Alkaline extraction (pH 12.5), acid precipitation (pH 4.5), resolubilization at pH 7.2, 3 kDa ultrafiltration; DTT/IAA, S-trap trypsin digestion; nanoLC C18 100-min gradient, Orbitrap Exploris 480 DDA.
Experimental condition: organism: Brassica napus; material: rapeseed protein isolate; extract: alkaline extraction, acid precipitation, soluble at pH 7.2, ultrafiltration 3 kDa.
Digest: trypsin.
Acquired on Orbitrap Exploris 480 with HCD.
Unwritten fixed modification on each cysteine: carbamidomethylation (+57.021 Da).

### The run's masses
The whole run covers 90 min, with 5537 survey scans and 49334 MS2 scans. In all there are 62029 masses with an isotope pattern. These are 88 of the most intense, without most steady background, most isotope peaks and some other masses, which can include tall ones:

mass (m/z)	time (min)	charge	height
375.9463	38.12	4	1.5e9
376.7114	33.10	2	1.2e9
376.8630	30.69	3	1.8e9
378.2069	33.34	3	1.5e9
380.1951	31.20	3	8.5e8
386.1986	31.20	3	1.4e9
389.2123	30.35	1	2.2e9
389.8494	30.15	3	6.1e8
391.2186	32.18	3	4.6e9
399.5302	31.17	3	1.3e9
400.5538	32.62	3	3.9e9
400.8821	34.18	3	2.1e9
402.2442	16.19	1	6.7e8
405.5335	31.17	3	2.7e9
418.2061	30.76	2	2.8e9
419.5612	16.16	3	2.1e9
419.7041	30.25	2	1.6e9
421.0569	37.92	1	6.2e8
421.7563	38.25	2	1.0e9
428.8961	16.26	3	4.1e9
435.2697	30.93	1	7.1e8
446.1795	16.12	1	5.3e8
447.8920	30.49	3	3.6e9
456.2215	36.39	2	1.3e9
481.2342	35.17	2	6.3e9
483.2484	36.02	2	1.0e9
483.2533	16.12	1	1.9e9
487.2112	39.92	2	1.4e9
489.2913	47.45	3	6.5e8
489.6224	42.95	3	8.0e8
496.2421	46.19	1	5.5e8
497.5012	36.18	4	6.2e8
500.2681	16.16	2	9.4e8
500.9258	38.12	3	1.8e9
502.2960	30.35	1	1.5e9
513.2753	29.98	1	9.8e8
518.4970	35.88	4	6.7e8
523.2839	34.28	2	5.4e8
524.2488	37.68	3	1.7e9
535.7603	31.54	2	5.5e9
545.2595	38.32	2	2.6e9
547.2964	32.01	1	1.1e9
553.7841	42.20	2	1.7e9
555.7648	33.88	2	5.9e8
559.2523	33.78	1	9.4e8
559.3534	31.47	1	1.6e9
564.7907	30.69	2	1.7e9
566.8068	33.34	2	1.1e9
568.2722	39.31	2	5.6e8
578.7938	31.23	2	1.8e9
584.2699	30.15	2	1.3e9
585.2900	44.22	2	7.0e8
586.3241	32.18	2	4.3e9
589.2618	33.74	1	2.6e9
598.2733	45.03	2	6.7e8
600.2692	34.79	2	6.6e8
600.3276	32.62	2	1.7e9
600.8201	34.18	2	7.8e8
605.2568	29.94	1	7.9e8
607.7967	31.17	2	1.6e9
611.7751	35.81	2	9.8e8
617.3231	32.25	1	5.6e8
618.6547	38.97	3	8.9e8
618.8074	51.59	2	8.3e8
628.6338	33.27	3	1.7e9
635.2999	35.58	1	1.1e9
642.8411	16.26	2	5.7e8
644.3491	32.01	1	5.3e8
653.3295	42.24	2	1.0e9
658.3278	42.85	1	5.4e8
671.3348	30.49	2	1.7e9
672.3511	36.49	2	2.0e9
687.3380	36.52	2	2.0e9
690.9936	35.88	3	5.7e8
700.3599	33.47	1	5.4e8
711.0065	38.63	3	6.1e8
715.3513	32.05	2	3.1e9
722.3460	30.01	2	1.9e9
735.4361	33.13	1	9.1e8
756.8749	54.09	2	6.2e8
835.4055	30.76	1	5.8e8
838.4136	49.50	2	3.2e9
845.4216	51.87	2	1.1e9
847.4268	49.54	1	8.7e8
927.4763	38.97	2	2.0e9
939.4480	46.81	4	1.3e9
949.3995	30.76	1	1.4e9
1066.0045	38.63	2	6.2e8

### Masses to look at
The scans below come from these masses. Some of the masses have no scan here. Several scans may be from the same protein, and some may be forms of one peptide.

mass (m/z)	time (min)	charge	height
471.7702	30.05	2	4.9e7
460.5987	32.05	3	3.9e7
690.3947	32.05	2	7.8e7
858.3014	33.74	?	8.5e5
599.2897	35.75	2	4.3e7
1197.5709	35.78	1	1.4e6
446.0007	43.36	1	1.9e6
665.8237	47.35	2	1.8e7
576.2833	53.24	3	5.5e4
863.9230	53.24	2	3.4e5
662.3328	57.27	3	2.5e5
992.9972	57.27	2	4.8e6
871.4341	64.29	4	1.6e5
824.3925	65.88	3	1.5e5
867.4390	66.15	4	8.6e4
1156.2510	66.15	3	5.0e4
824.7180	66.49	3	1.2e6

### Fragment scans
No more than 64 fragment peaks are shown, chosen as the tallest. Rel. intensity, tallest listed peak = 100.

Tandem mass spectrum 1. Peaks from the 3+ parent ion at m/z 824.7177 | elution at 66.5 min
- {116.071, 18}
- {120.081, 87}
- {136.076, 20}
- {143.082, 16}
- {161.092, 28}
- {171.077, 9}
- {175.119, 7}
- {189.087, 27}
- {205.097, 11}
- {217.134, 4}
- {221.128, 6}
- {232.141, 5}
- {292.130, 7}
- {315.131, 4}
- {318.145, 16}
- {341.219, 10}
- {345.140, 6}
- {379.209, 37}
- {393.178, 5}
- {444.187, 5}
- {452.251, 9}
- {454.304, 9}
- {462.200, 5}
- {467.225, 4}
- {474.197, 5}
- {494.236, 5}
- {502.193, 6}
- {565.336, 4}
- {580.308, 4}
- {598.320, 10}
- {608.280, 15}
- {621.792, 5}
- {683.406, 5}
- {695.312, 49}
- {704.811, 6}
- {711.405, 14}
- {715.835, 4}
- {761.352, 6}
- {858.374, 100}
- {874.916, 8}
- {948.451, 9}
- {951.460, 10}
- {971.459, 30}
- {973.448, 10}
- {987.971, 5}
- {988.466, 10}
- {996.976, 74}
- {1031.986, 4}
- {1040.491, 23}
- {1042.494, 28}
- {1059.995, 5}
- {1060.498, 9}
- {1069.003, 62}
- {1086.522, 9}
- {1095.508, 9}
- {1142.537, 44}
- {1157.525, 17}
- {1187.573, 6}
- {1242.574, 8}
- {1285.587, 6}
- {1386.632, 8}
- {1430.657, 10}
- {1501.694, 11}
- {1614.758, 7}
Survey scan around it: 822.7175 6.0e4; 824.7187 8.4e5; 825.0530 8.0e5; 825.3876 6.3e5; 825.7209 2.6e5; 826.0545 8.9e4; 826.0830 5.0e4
Peak assignments: no ion series assigned
Putative IDs: not identified

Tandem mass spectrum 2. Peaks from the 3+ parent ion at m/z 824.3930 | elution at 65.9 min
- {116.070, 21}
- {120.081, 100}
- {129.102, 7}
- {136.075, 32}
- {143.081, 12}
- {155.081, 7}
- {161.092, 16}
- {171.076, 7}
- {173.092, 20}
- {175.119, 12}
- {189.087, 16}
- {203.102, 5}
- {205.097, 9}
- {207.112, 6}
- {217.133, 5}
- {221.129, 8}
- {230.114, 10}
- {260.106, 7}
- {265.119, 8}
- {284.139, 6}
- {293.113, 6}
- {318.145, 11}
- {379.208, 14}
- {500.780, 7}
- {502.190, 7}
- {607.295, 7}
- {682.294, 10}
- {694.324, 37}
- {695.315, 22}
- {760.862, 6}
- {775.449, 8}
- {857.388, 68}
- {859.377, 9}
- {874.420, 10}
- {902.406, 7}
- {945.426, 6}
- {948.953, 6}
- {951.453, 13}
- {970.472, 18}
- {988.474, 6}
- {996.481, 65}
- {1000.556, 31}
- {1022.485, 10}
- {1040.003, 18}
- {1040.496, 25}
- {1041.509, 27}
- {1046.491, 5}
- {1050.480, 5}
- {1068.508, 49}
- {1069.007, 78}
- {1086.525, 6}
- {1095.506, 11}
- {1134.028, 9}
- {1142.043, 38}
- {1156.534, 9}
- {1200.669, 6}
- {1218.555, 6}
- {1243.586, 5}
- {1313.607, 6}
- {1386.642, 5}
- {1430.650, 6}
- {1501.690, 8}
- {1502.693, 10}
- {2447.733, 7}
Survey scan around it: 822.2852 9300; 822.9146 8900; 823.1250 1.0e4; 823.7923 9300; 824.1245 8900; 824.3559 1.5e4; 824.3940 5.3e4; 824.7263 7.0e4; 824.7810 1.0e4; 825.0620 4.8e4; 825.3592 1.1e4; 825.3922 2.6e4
Peak assignments: no ion series assigned
Putative IDs: no confident match

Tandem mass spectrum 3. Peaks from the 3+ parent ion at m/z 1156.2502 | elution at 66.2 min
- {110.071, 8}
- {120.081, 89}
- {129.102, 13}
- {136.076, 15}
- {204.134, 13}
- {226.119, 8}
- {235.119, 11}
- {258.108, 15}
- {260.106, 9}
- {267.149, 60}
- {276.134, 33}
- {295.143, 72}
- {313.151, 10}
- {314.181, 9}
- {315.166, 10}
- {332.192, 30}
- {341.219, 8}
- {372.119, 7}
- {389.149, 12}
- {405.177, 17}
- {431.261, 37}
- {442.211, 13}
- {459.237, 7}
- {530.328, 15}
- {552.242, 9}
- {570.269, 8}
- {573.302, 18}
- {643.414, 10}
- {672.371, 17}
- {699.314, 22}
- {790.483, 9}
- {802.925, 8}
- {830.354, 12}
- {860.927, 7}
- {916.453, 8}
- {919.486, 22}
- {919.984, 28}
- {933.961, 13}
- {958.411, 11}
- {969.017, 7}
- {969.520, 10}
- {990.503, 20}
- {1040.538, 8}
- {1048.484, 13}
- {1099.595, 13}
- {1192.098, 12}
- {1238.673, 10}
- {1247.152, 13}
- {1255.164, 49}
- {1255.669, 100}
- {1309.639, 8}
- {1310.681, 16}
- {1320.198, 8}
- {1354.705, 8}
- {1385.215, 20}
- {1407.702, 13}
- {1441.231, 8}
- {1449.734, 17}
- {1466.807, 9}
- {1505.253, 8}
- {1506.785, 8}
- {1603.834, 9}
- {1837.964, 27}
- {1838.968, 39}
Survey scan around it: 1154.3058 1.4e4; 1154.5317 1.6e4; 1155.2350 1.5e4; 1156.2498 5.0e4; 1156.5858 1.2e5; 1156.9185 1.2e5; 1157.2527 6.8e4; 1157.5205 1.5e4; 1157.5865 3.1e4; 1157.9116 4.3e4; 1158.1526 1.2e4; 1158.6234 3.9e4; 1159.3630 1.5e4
Peak assignments: Imm-H (110.07), Imm-F (120.08), y1-H2O (129.10), Imm-Y (136.08), y2 (204.13), QP internal (226.12), PH internal (235.12), QE internal (258.11), MQ internal (260.11), a2 (267.15), FQ internal (276.13), b2 (295.14), PNT internal (313.15), y3-H2O (314.18), y3-NH3 (315.17), y3 (332.19), QEM internal (389.15), FQE internal (405.18), y4 (431.26), b3 (442.21), y5 (530.33), FFQE internal (552.24), b4 (570.27), PNTFL internal (573.30), y6 (643.41), PNTFLV internal (672.37), b5 (699.31), y7 (790.48), b6 (830.35), y16(2+) (919.49), y16(2+) M+1 (919.98), b7 (958.41), y17(2+) (969.02), y17(2+) M+1 (969.52), y11 (1238.67), y22(2+) (1255.16), y22(2+) M+1 (1255.67), y23-NH3(2+) (1310.68), y14 (1603.83), y16 (1837.96), y16 M+1 (1838.97)
Putative IDs: {"FFFQEMQPNTFLVPHHLDADYVFLVVQGK": "near certain, 99%"}

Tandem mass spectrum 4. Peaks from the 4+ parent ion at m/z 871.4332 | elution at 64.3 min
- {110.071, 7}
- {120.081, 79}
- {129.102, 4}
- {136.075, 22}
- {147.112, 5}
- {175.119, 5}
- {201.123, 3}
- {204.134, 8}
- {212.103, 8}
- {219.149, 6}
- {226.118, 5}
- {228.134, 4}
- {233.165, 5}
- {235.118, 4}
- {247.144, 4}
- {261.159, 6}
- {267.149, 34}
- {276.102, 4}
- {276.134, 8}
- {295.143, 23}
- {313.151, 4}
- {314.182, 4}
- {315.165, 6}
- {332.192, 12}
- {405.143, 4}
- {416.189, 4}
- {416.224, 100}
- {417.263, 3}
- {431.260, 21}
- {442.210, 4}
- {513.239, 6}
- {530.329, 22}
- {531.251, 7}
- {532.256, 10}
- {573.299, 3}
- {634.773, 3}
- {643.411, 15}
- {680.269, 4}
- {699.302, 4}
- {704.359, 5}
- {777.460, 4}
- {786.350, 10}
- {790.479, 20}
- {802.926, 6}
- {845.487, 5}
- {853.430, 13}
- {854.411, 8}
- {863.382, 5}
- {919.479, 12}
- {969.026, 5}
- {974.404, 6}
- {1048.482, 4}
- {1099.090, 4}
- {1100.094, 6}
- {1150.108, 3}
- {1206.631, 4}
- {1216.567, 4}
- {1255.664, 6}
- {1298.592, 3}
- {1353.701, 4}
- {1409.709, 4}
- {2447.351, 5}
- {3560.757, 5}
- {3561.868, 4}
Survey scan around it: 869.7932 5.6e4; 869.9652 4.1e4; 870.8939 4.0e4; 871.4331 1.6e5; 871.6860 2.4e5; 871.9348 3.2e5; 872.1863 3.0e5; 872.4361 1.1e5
Against scan 3, the neutral mass is about 15.97 Da heavier. Recurring here: that scan's b3, y2, y3, y4, y5, y6, y7 and y16(2+). Shifted by that mass: scan 3's b7 to 974.40.
Peak assignments: Imm-H (110.07), Imm-F (120.08), y1-H2O (129.10), Imm-Y (136.08), y1 (147.11), y2 (204.13), PN internal (212.10), VF-CO internal (219.15), QP internal (226.12), VQ internal (228.13), FL-CO internal (233.17), PH internal (235.12), VF internal (247.14), FL internal (261.16), a2 (267.15), M[Oxidation]Q internal (276.10), FQ internal (276.13), b2 (295.14), PNT internal (313.15), y3-H2O (314.18), y3-NH3 (315.17), y3 (332.19), QEM[Oxidation] internal (405.14), y4 (431.26), b3 (442.21), y5 (530.33), PNTFL internal (573.30), y6 (643.41), y7 (790.48), y16(2+) (919.48), b7 (974.40), y19(2+) (1099.09), y21(2+) (1206.63), y12 (1353.70)
Putative IDs: {"FFFQEM[Oxidation]QPNTFLVPHHLDADYVFLVVQGK": "near certain, 99%"}

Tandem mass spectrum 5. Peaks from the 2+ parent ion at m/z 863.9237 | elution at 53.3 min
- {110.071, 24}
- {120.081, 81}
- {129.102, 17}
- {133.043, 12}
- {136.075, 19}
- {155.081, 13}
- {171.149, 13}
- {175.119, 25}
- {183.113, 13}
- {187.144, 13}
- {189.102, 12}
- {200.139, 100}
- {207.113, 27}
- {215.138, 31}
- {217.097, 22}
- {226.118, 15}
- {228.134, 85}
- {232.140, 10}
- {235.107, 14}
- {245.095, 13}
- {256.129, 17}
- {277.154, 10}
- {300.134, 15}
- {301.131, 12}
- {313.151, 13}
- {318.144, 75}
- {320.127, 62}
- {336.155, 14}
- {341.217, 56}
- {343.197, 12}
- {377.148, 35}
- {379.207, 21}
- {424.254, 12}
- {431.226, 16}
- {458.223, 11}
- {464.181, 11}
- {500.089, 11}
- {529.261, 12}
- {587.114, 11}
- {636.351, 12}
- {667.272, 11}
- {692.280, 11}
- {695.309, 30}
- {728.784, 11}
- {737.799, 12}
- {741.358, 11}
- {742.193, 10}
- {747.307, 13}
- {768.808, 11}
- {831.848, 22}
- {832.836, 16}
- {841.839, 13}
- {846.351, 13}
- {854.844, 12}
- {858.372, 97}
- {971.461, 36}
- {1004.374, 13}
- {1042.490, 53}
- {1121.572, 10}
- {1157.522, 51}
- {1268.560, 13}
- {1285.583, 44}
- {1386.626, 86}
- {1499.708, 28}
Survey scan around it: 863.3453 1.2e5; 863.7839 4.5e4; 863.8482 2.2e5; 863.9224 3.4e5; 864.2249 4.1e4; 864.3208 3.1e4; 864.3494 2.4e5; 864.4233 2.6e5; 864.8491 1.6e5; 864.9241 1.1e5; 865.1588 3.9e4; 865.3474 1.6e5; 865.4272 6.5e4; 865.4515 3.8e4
Peak assignments: Imm-F (120.08), Imm-Y (136.08), y1 (175.12), LT-CO internal (187.14), a2 (200.14), LT internal (215.14), b2 (228.13), y2 (232.14), IY internal (277.15), b3 (341.22), LTQ internal (343.20), NDF internal (377.15), y3 (379.21), b4-H2O (424.25), LTQD internal (458.22), y6 (695.31), y13-H2O(2+) (741.36), y7 (858.37), y8 (971.46), y9 (1042.49), y10 (1157.52), y11-NH3 (1268.56), y11 (1285.58), y12 (1386.63), y13 (1499.71)
Putative IDs: {"NLLTQDAIYSNDFGR": "near certain, 99%"}

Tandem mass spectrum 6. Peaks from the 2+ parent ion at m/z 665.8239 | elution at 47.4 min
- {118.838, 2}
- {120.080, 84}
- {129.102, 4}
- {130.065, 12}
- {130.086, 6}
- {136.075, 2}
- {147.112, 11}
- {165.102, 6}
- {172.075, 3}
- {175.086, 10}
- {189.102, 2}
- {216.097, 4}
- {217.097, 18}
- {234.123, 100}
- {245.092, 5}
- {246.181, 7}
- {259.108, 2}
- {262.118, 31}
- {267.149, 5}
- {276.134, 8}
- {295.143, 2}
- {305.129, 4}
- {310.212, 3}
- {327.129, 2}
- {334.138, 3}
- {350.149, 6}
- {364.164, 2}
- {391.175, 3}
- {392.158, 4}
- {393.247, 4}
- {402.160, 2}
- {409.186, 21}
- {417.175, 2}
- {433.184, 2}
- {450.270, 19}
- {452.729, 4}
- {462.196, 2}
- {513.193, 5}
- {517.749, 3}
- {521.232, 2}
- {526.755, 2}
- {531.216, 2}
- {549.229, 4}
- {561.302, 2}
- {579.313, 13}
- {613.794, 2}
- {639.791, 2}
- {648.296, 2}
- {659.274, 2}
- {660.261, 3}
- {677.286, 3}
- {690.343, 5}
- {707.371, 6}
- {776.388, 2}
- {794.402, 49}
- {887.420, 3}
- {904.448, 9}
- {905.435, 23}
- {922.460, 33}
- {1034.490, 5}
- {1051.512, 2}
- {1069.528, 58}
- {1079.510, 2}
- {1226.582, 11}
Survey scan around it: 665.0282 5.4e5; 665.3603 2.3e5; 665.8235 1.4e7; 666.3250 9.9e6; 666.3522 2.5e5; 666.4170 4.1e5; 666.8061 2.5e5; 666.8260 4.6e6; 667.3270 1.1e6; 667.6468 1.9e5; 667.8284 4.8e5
Peak assignments: Imm-F (120.08), y1-H2O (129.10), y1-NH3 (130.09), y1 (147.11), QS internal (216.10), a2 (234.12), b2-NH3 (245.09), y2 (246.18), b2 (262.12), FF-CO internal (267.15), FQ internal (276.13), FF internal (295.14), EGF internal (334.14), b3-H2O (391.18), b3-NH3 (392.16), y3 (393.25), SQEG internal (402.16), b3 (409.19), y4 (450.27), y8-H2O(2+) (452.73), QEGF internal (462.20), y9-NH3(2+) (526.76), y5-H2O (561.30), y5 (579.31), y6-NH3 (690.34), y6 (707.37), y7-H2O (776.39), y7 (794.40), y8-H2O (904.45), y8-NH3 (905.44), y8 (922.46), y9-H2O (1051.51), y9 (1069.53)
Putative IDs: {"NFFQSQEGFVK": "near certain, 99%"}

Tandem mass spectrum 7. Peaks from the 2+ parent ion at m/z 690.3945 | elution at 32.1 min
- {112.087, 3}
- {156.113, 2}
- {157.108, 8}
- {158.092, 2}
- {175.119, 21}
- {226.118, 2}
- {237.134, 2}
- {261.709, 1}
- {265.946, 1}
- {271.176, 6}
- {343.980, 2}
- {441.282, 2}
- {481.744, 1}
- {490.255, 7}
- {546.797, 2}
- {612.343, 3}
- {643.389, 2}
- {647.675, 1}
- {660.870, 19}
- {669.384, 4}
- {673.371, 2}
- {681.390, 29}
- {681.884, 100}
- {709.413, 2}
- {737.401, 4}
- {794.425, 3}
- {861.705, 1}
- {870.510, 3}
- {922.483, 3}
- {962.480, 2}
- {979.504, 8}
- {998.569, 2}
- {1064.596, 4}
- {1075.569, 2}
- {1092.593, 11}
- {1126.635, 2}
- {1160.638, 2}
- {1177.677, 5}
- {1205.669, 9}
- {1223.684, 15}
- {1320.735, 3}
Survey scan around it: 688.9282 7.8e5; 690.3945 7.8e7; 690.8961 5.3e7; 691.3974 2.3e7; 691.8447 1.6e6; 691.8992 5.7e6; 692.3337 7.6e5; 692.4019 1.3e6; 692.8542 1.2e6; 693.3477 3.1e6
Peak assignments: Imm-R-NH3 (112.09), y1-H2O (157.11), y1-NH3 (158.09), y1 (175.12), PQ internal (226.12), b2-NH3 (237.13), y2-NH3 (271.18), y4-NH3 (441.28), b9-NH3(2+) (481.74), b9(2+) (490.26), b10(2+) (546.80), y11(2+) (612.34), y6 (643.39), p-H2O(2+) (681.39), p-NH3(2+) (681.88), a6 (709.41), b6 (737.40), b7 (794.43), y8 (870.51), b8 (922.48), b9-NH3 (962.48), b9 (979.50), y9 (998.57), a10 (1064.60), b10-NH3 (1075.57), b10 (1092.59), y10 (1126.64), a11 (1177.68), b11 (1205.67), y11 (1223.68)
Putative IDs: {"RPQQQVGQGIIR": "near certain, 99%"}

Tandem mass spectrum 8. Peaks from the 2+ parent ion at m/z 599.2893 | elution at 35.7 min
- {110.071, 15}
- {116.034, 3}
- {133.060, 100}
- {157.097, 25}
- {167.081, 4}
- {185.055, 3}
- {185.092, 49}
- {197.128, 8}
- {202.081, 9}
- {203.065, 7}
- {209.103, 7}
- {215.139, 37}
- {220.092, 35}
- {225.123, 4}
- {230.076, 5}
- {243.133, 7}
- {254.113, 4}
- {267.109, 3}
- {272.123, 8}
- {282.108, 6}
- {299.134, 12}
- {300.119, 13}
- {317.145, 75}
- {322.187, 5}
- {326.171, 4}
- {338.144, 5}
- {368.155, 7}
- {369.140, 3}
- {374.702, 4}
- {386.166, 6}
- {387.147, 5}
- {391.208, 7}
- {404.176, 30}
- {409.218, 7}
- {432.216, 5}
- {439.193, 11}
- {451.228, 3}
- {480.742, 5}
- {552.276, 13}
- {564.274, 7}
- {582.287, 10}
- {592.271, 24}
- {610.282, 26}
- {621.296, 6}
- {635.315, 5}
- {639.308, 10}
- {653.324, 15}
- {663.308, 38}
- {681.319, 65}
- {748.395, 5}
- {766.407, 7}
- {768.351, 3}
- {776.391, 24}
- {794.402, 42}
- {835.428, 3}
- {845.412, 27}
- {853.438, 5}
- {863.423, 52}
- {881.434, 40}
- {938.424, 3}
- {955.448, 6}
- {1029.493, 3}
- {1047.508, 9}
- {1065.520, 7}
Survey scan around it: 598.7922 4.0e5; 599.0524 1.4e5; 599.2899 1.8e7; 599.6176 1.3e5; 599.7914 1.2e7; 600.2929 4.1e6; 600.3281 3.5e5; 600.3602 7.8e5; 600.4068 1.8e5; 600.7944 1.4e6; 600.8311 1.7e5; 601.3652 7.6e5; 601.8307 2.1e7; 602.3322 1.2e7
Peak assignments: Imm-H (110.07), y1-NH3 (116.03), y1 (133.06), SP-CO internal (157.10), SP-H2O internal (167.08), SP internal (185.09), y2-H2O (202.08), y2-NH3 (203.07), HA internal (209.10), a2 (215.14), y2 (220.09), b2-H2O (225.12), b2 (243.13), SPS-H2O internal (254.11), EH internal (267.11), SPS internal (272.12), y3-H2O (299.13), y3-NH3 (300.12), y3 (317.15), HAI internal (322.19), b3-H2O (326.17), EHA internal (338.14), TEH internal (368.16), y4-H2O (386.17), y4-NH3 (387.15), y4 (404.18), HAIS internal (409.22), b8-H2O(2+) (432.22), TEHA internal (439.19), EHAI internal (451.23), b9-H2O(2+) (480.74), a5 (582.29), b5-H2O (592.27), b5 (610.28), a6 (653.32), b6-H2O (663.31), b6 (681.32), a7 (766.41), b7-H2O (776.39), b7 (794.40), a8 (853.44), b8-H2O (863.42), b8 (881.43), y9-NH3 (938.42), y9 (955.45), b10-H2O (1047.51), b10 (1065.52)
Putative IDs: {"ELTEHAISPSN": "near certain, 99%"}

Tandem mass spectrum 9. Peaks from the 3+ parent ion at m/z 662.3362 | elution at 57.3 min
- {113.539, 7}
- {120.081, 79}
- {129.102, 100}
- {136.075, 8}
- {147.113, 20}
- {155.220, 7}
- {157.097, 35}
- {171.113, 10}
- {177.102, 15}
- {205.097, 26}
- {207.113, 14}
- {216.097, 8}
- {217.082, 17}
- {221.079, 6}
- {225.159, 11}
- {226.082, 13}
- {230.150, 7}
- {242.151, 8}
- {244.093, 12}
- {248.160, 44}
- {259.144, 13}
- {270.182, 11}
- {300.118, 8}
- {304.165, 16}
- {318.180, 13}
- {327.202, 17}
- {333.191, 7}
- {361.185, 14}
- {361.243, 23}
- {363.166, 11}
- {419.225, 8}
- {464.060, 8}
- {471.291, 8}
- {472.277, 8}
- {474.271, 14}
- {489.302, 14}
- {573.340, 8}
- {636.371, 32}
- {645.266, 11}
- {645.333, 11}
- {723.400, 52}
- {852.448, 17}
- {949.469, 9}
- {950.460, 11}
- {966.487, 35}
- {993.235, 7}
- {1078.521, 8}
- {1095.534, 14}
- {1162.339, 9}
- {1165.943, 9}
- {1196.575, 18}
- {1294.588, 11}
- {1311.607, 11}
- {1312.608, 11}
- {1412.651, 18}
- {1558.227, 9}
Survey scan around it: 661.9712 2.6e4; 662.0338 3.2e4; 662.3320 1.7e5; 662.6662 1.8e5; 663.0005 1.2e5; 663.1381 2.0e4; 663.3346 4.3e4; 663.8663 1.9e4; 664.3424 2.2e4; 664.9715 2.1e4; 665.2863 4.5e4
Peak assignments: Imm-F (120.08), a2 (129.10), y1 (147.11), b2 (157.10), IG internal (171.11), GF-CO internal (177.10), GF internal (205.10), EN-CO internal (216.10), TD internal (217.08), EN-H2O internal (226.08), y2-H2O (230.15), QI internal (242.15), EN internal (244.09), y2 (248.16), b3 (270.18), GFV internal (304.17), IGF internal (318.18), b4 (327.20), y3 (361.24), SFQ internal (363.17), y4-H2O (471.29), y4-NH3 (472.28), b5 (474.27), y4 (489.30), b6 (573.34), y5 (636.37), y6 (723.40), y7 (852.45), y8-NH3 (949.47), y8 (966.49), y9 (1095.53), y10 (1196.58), y11-NH3 (1294.59), y11 (1311.61), y11 M+1 (1312.61), y12 (1412.65)
Putative IDs: {"GVIGFVTDTENESFQITK": "near certain, 99%"}

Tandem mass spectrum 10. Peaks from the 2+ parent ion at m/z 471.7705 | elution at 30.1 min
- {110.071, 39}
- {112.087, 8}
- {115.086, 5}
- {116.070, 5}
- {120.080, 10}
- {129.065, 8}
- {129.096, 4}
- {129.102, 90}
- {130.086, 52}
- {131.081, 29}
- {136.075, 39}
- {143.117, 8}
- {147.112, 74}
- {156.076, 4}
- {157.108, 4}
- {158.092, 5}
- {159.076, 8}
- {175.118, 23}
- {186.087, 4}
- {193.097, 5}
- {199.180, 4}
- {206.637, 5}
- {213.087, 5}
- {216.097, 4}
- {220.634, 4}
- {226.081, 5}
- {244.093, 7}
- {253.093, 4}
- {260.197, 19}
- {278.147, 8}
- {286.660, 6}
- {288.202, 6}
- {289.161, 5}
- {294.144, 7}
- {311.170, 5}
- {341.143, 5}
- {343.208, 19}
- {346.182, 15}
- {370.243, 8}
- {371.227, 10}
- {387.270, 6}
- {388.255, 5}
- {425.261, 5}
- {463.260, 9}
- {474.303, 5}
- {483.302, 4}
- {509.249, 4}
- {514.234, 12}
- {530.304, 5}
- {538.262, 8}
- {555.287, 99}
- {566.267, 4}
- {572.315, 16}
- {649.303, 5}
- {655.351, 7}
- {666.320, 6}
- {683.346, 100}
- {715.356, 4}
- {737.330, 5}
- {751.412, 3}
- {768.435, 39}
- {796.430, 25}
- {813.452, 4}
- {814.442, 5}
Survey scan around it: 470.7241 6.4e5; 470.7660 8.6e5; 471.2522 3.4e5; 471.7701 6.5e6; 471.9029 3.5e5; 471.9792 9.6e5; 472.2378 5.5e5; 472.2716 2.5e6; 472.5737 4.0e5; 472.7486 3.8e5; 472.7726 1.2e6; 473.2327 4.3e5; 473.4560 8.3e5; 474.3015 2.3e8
Peak assignments: Imm-R-NH3 (112.09), y1-H2O (129.10), y1-NH3 (130.09), y1 (147.11), PD internal (213.09), DQ-CO internal (216.10), b4(2+) (220.63), DQ internal (244.09), y2 (260.20), b5(2+) (278.15), PDQ internal (341.14), b3 (343.21), y3-H2O (370.24), y3-NH3 (371.23), y3 (388.26), p-NH3(2+) (463.26), b5-NH3 (538.26), b5 (555.29), a6 (655.35), b6-NH3 (666.32), b6 (683.35), a7 (768.44), b7 (796.43)
Putative IDs: {"RVSPDQIK": "near certain, 99%"}

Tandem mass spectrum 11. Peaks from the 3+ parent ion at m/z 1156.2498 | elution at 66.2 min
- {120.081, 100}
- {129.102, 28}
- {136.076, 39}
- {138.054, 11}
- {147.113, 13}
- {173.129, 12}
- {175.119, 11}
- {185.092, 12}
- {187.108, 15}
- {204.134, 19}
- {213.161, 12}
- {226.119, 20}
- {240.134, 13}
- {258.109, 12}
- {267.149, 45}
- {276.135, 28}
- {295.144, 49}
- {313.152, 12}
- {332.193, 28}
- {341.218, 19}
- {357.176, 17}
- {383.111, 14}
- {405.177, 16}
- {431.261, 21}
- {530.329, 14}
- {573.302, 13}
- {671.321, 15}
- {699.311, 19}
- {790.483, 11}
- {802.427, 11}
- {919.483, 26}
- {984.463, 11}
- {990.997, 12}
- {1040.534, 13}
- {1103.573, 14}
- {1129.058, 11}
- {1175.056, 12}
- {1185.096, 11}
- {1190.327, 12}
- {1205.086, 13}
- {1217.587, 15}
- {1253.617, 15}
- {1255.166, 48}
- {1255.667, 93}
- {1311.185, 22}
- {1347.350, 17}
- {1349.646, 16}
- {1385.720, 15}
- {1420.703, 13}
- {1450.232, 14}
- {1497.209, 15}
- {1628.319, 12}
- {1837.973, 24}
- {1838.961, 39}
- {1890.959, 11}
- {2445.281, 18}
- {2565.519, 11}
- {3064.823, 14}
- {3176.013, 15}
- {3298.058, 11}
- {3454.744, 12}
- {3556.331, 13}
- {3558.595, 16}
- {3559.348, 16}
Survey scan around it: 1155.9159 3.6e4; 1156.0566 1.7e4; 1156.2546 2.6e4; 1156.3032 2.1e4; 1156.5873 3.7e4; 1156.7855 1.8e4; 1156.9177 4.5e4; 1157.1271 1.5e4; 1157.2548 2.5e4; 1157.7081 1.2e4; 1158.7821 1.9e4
Same precursor as scan 3 and at about the same time. Recurring here: scan 3's y2, y3, y4, y5, y7, y16, y16(2+) and y22(2+).
Peak assignments: Imm-F (120.08), y1-H2O (129.10), Imm-Y (136.08), y1 (147.11), y2-NH3 (187.11), y2 (204.13), a2 (267.15), b2 (295.14), PNT internal (313.15), y3 (332.19), FQE internal (405.18), y4 (431.26), y5 (530.33), PNTFL internal (573.30), a5 (671.32), b5 (699.31), y7 (790.48), y14(2+) (802.43), y16(2+) (919.48), y22(2+) (1255.17), y22(2+) M+1 (1255.67), y16 (1837.97), y16 M+1 (1838.96)
Putative IDs: {"FFFQEMQPNTFLVPHHLDADYVFLVVQGK": "very likely, 90%"}

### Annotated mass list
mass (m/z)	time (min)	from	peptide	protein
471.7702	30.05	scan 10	RVSPDQIK	a variant or close relative of hypothetical protein (A0A078H9R3)
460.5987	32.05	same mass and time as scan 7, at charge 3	RPQQQVGQGIIR	a variant or close relative of hypothetical protein (A0A078H9R3)
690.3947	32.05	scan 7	RPQQQVGQGIIR	a variant or close relative of hypothetical protein (A0A078H9R3)
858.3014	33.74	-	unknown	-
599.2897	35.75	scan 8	ELTEHAISPSN	a variant or close relative of hypothetical protein (A0A078H9R3)
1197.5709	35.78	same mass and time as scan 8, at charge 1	ELTEHAISPSN	a variant or close relative of hypothetical protein (A0A078H9R3)
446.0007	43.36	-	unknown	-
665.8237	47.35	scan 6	NFFQSQEGFVK	a variant or close relative of hypothetical protein (A0A078H9R3)
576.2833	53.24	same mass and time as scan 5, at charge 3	NLLTQDAIYSNDFGR	a variant or close relative of hypothetical protein (A0A078H9R3)
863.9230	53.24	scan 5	NLLTQDAIYSNDFGR	a variant or close relative of hypothetical protein (A0A078H9R3)
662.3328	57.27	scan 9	GVIGFVTDTENESFQITK	a variant or close relative of hypothetical protein (A0A078H9R3)
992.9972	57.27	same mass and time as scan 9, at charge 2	GVIGFVTDTENESFQITK	a variant or close relative of hypothetical protein (A0A078H9R3)
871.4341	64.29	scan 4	FFFQEM[Oxidation]QPNTFLVPHHLDADYVFLVVQGK	a variant or close relative of hypothetical protein (A0A078H9R3)
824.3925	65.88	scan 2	unknown	-
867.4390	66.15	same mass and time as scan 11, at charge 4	FFFQEMQPNTFLVPHHLDADYVFLVVQGK	a variant or close relative of hypothetical protein (A0A078H9R3)
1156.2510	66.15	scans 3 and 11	FFFQEMQPNTFLVPHHLDADYVFLVVQGK	a variant or close relative of hypothetical protein (A0A078H9R3)
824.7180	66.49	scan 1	unknown	-

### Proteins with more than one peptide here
- Scans 3, 4, 5, 6, 7, 8, 9, 10 and 11: 7 peptides of hypothetical protein (BnaA01g24560D, A0A078H9R3) or of its close relatives.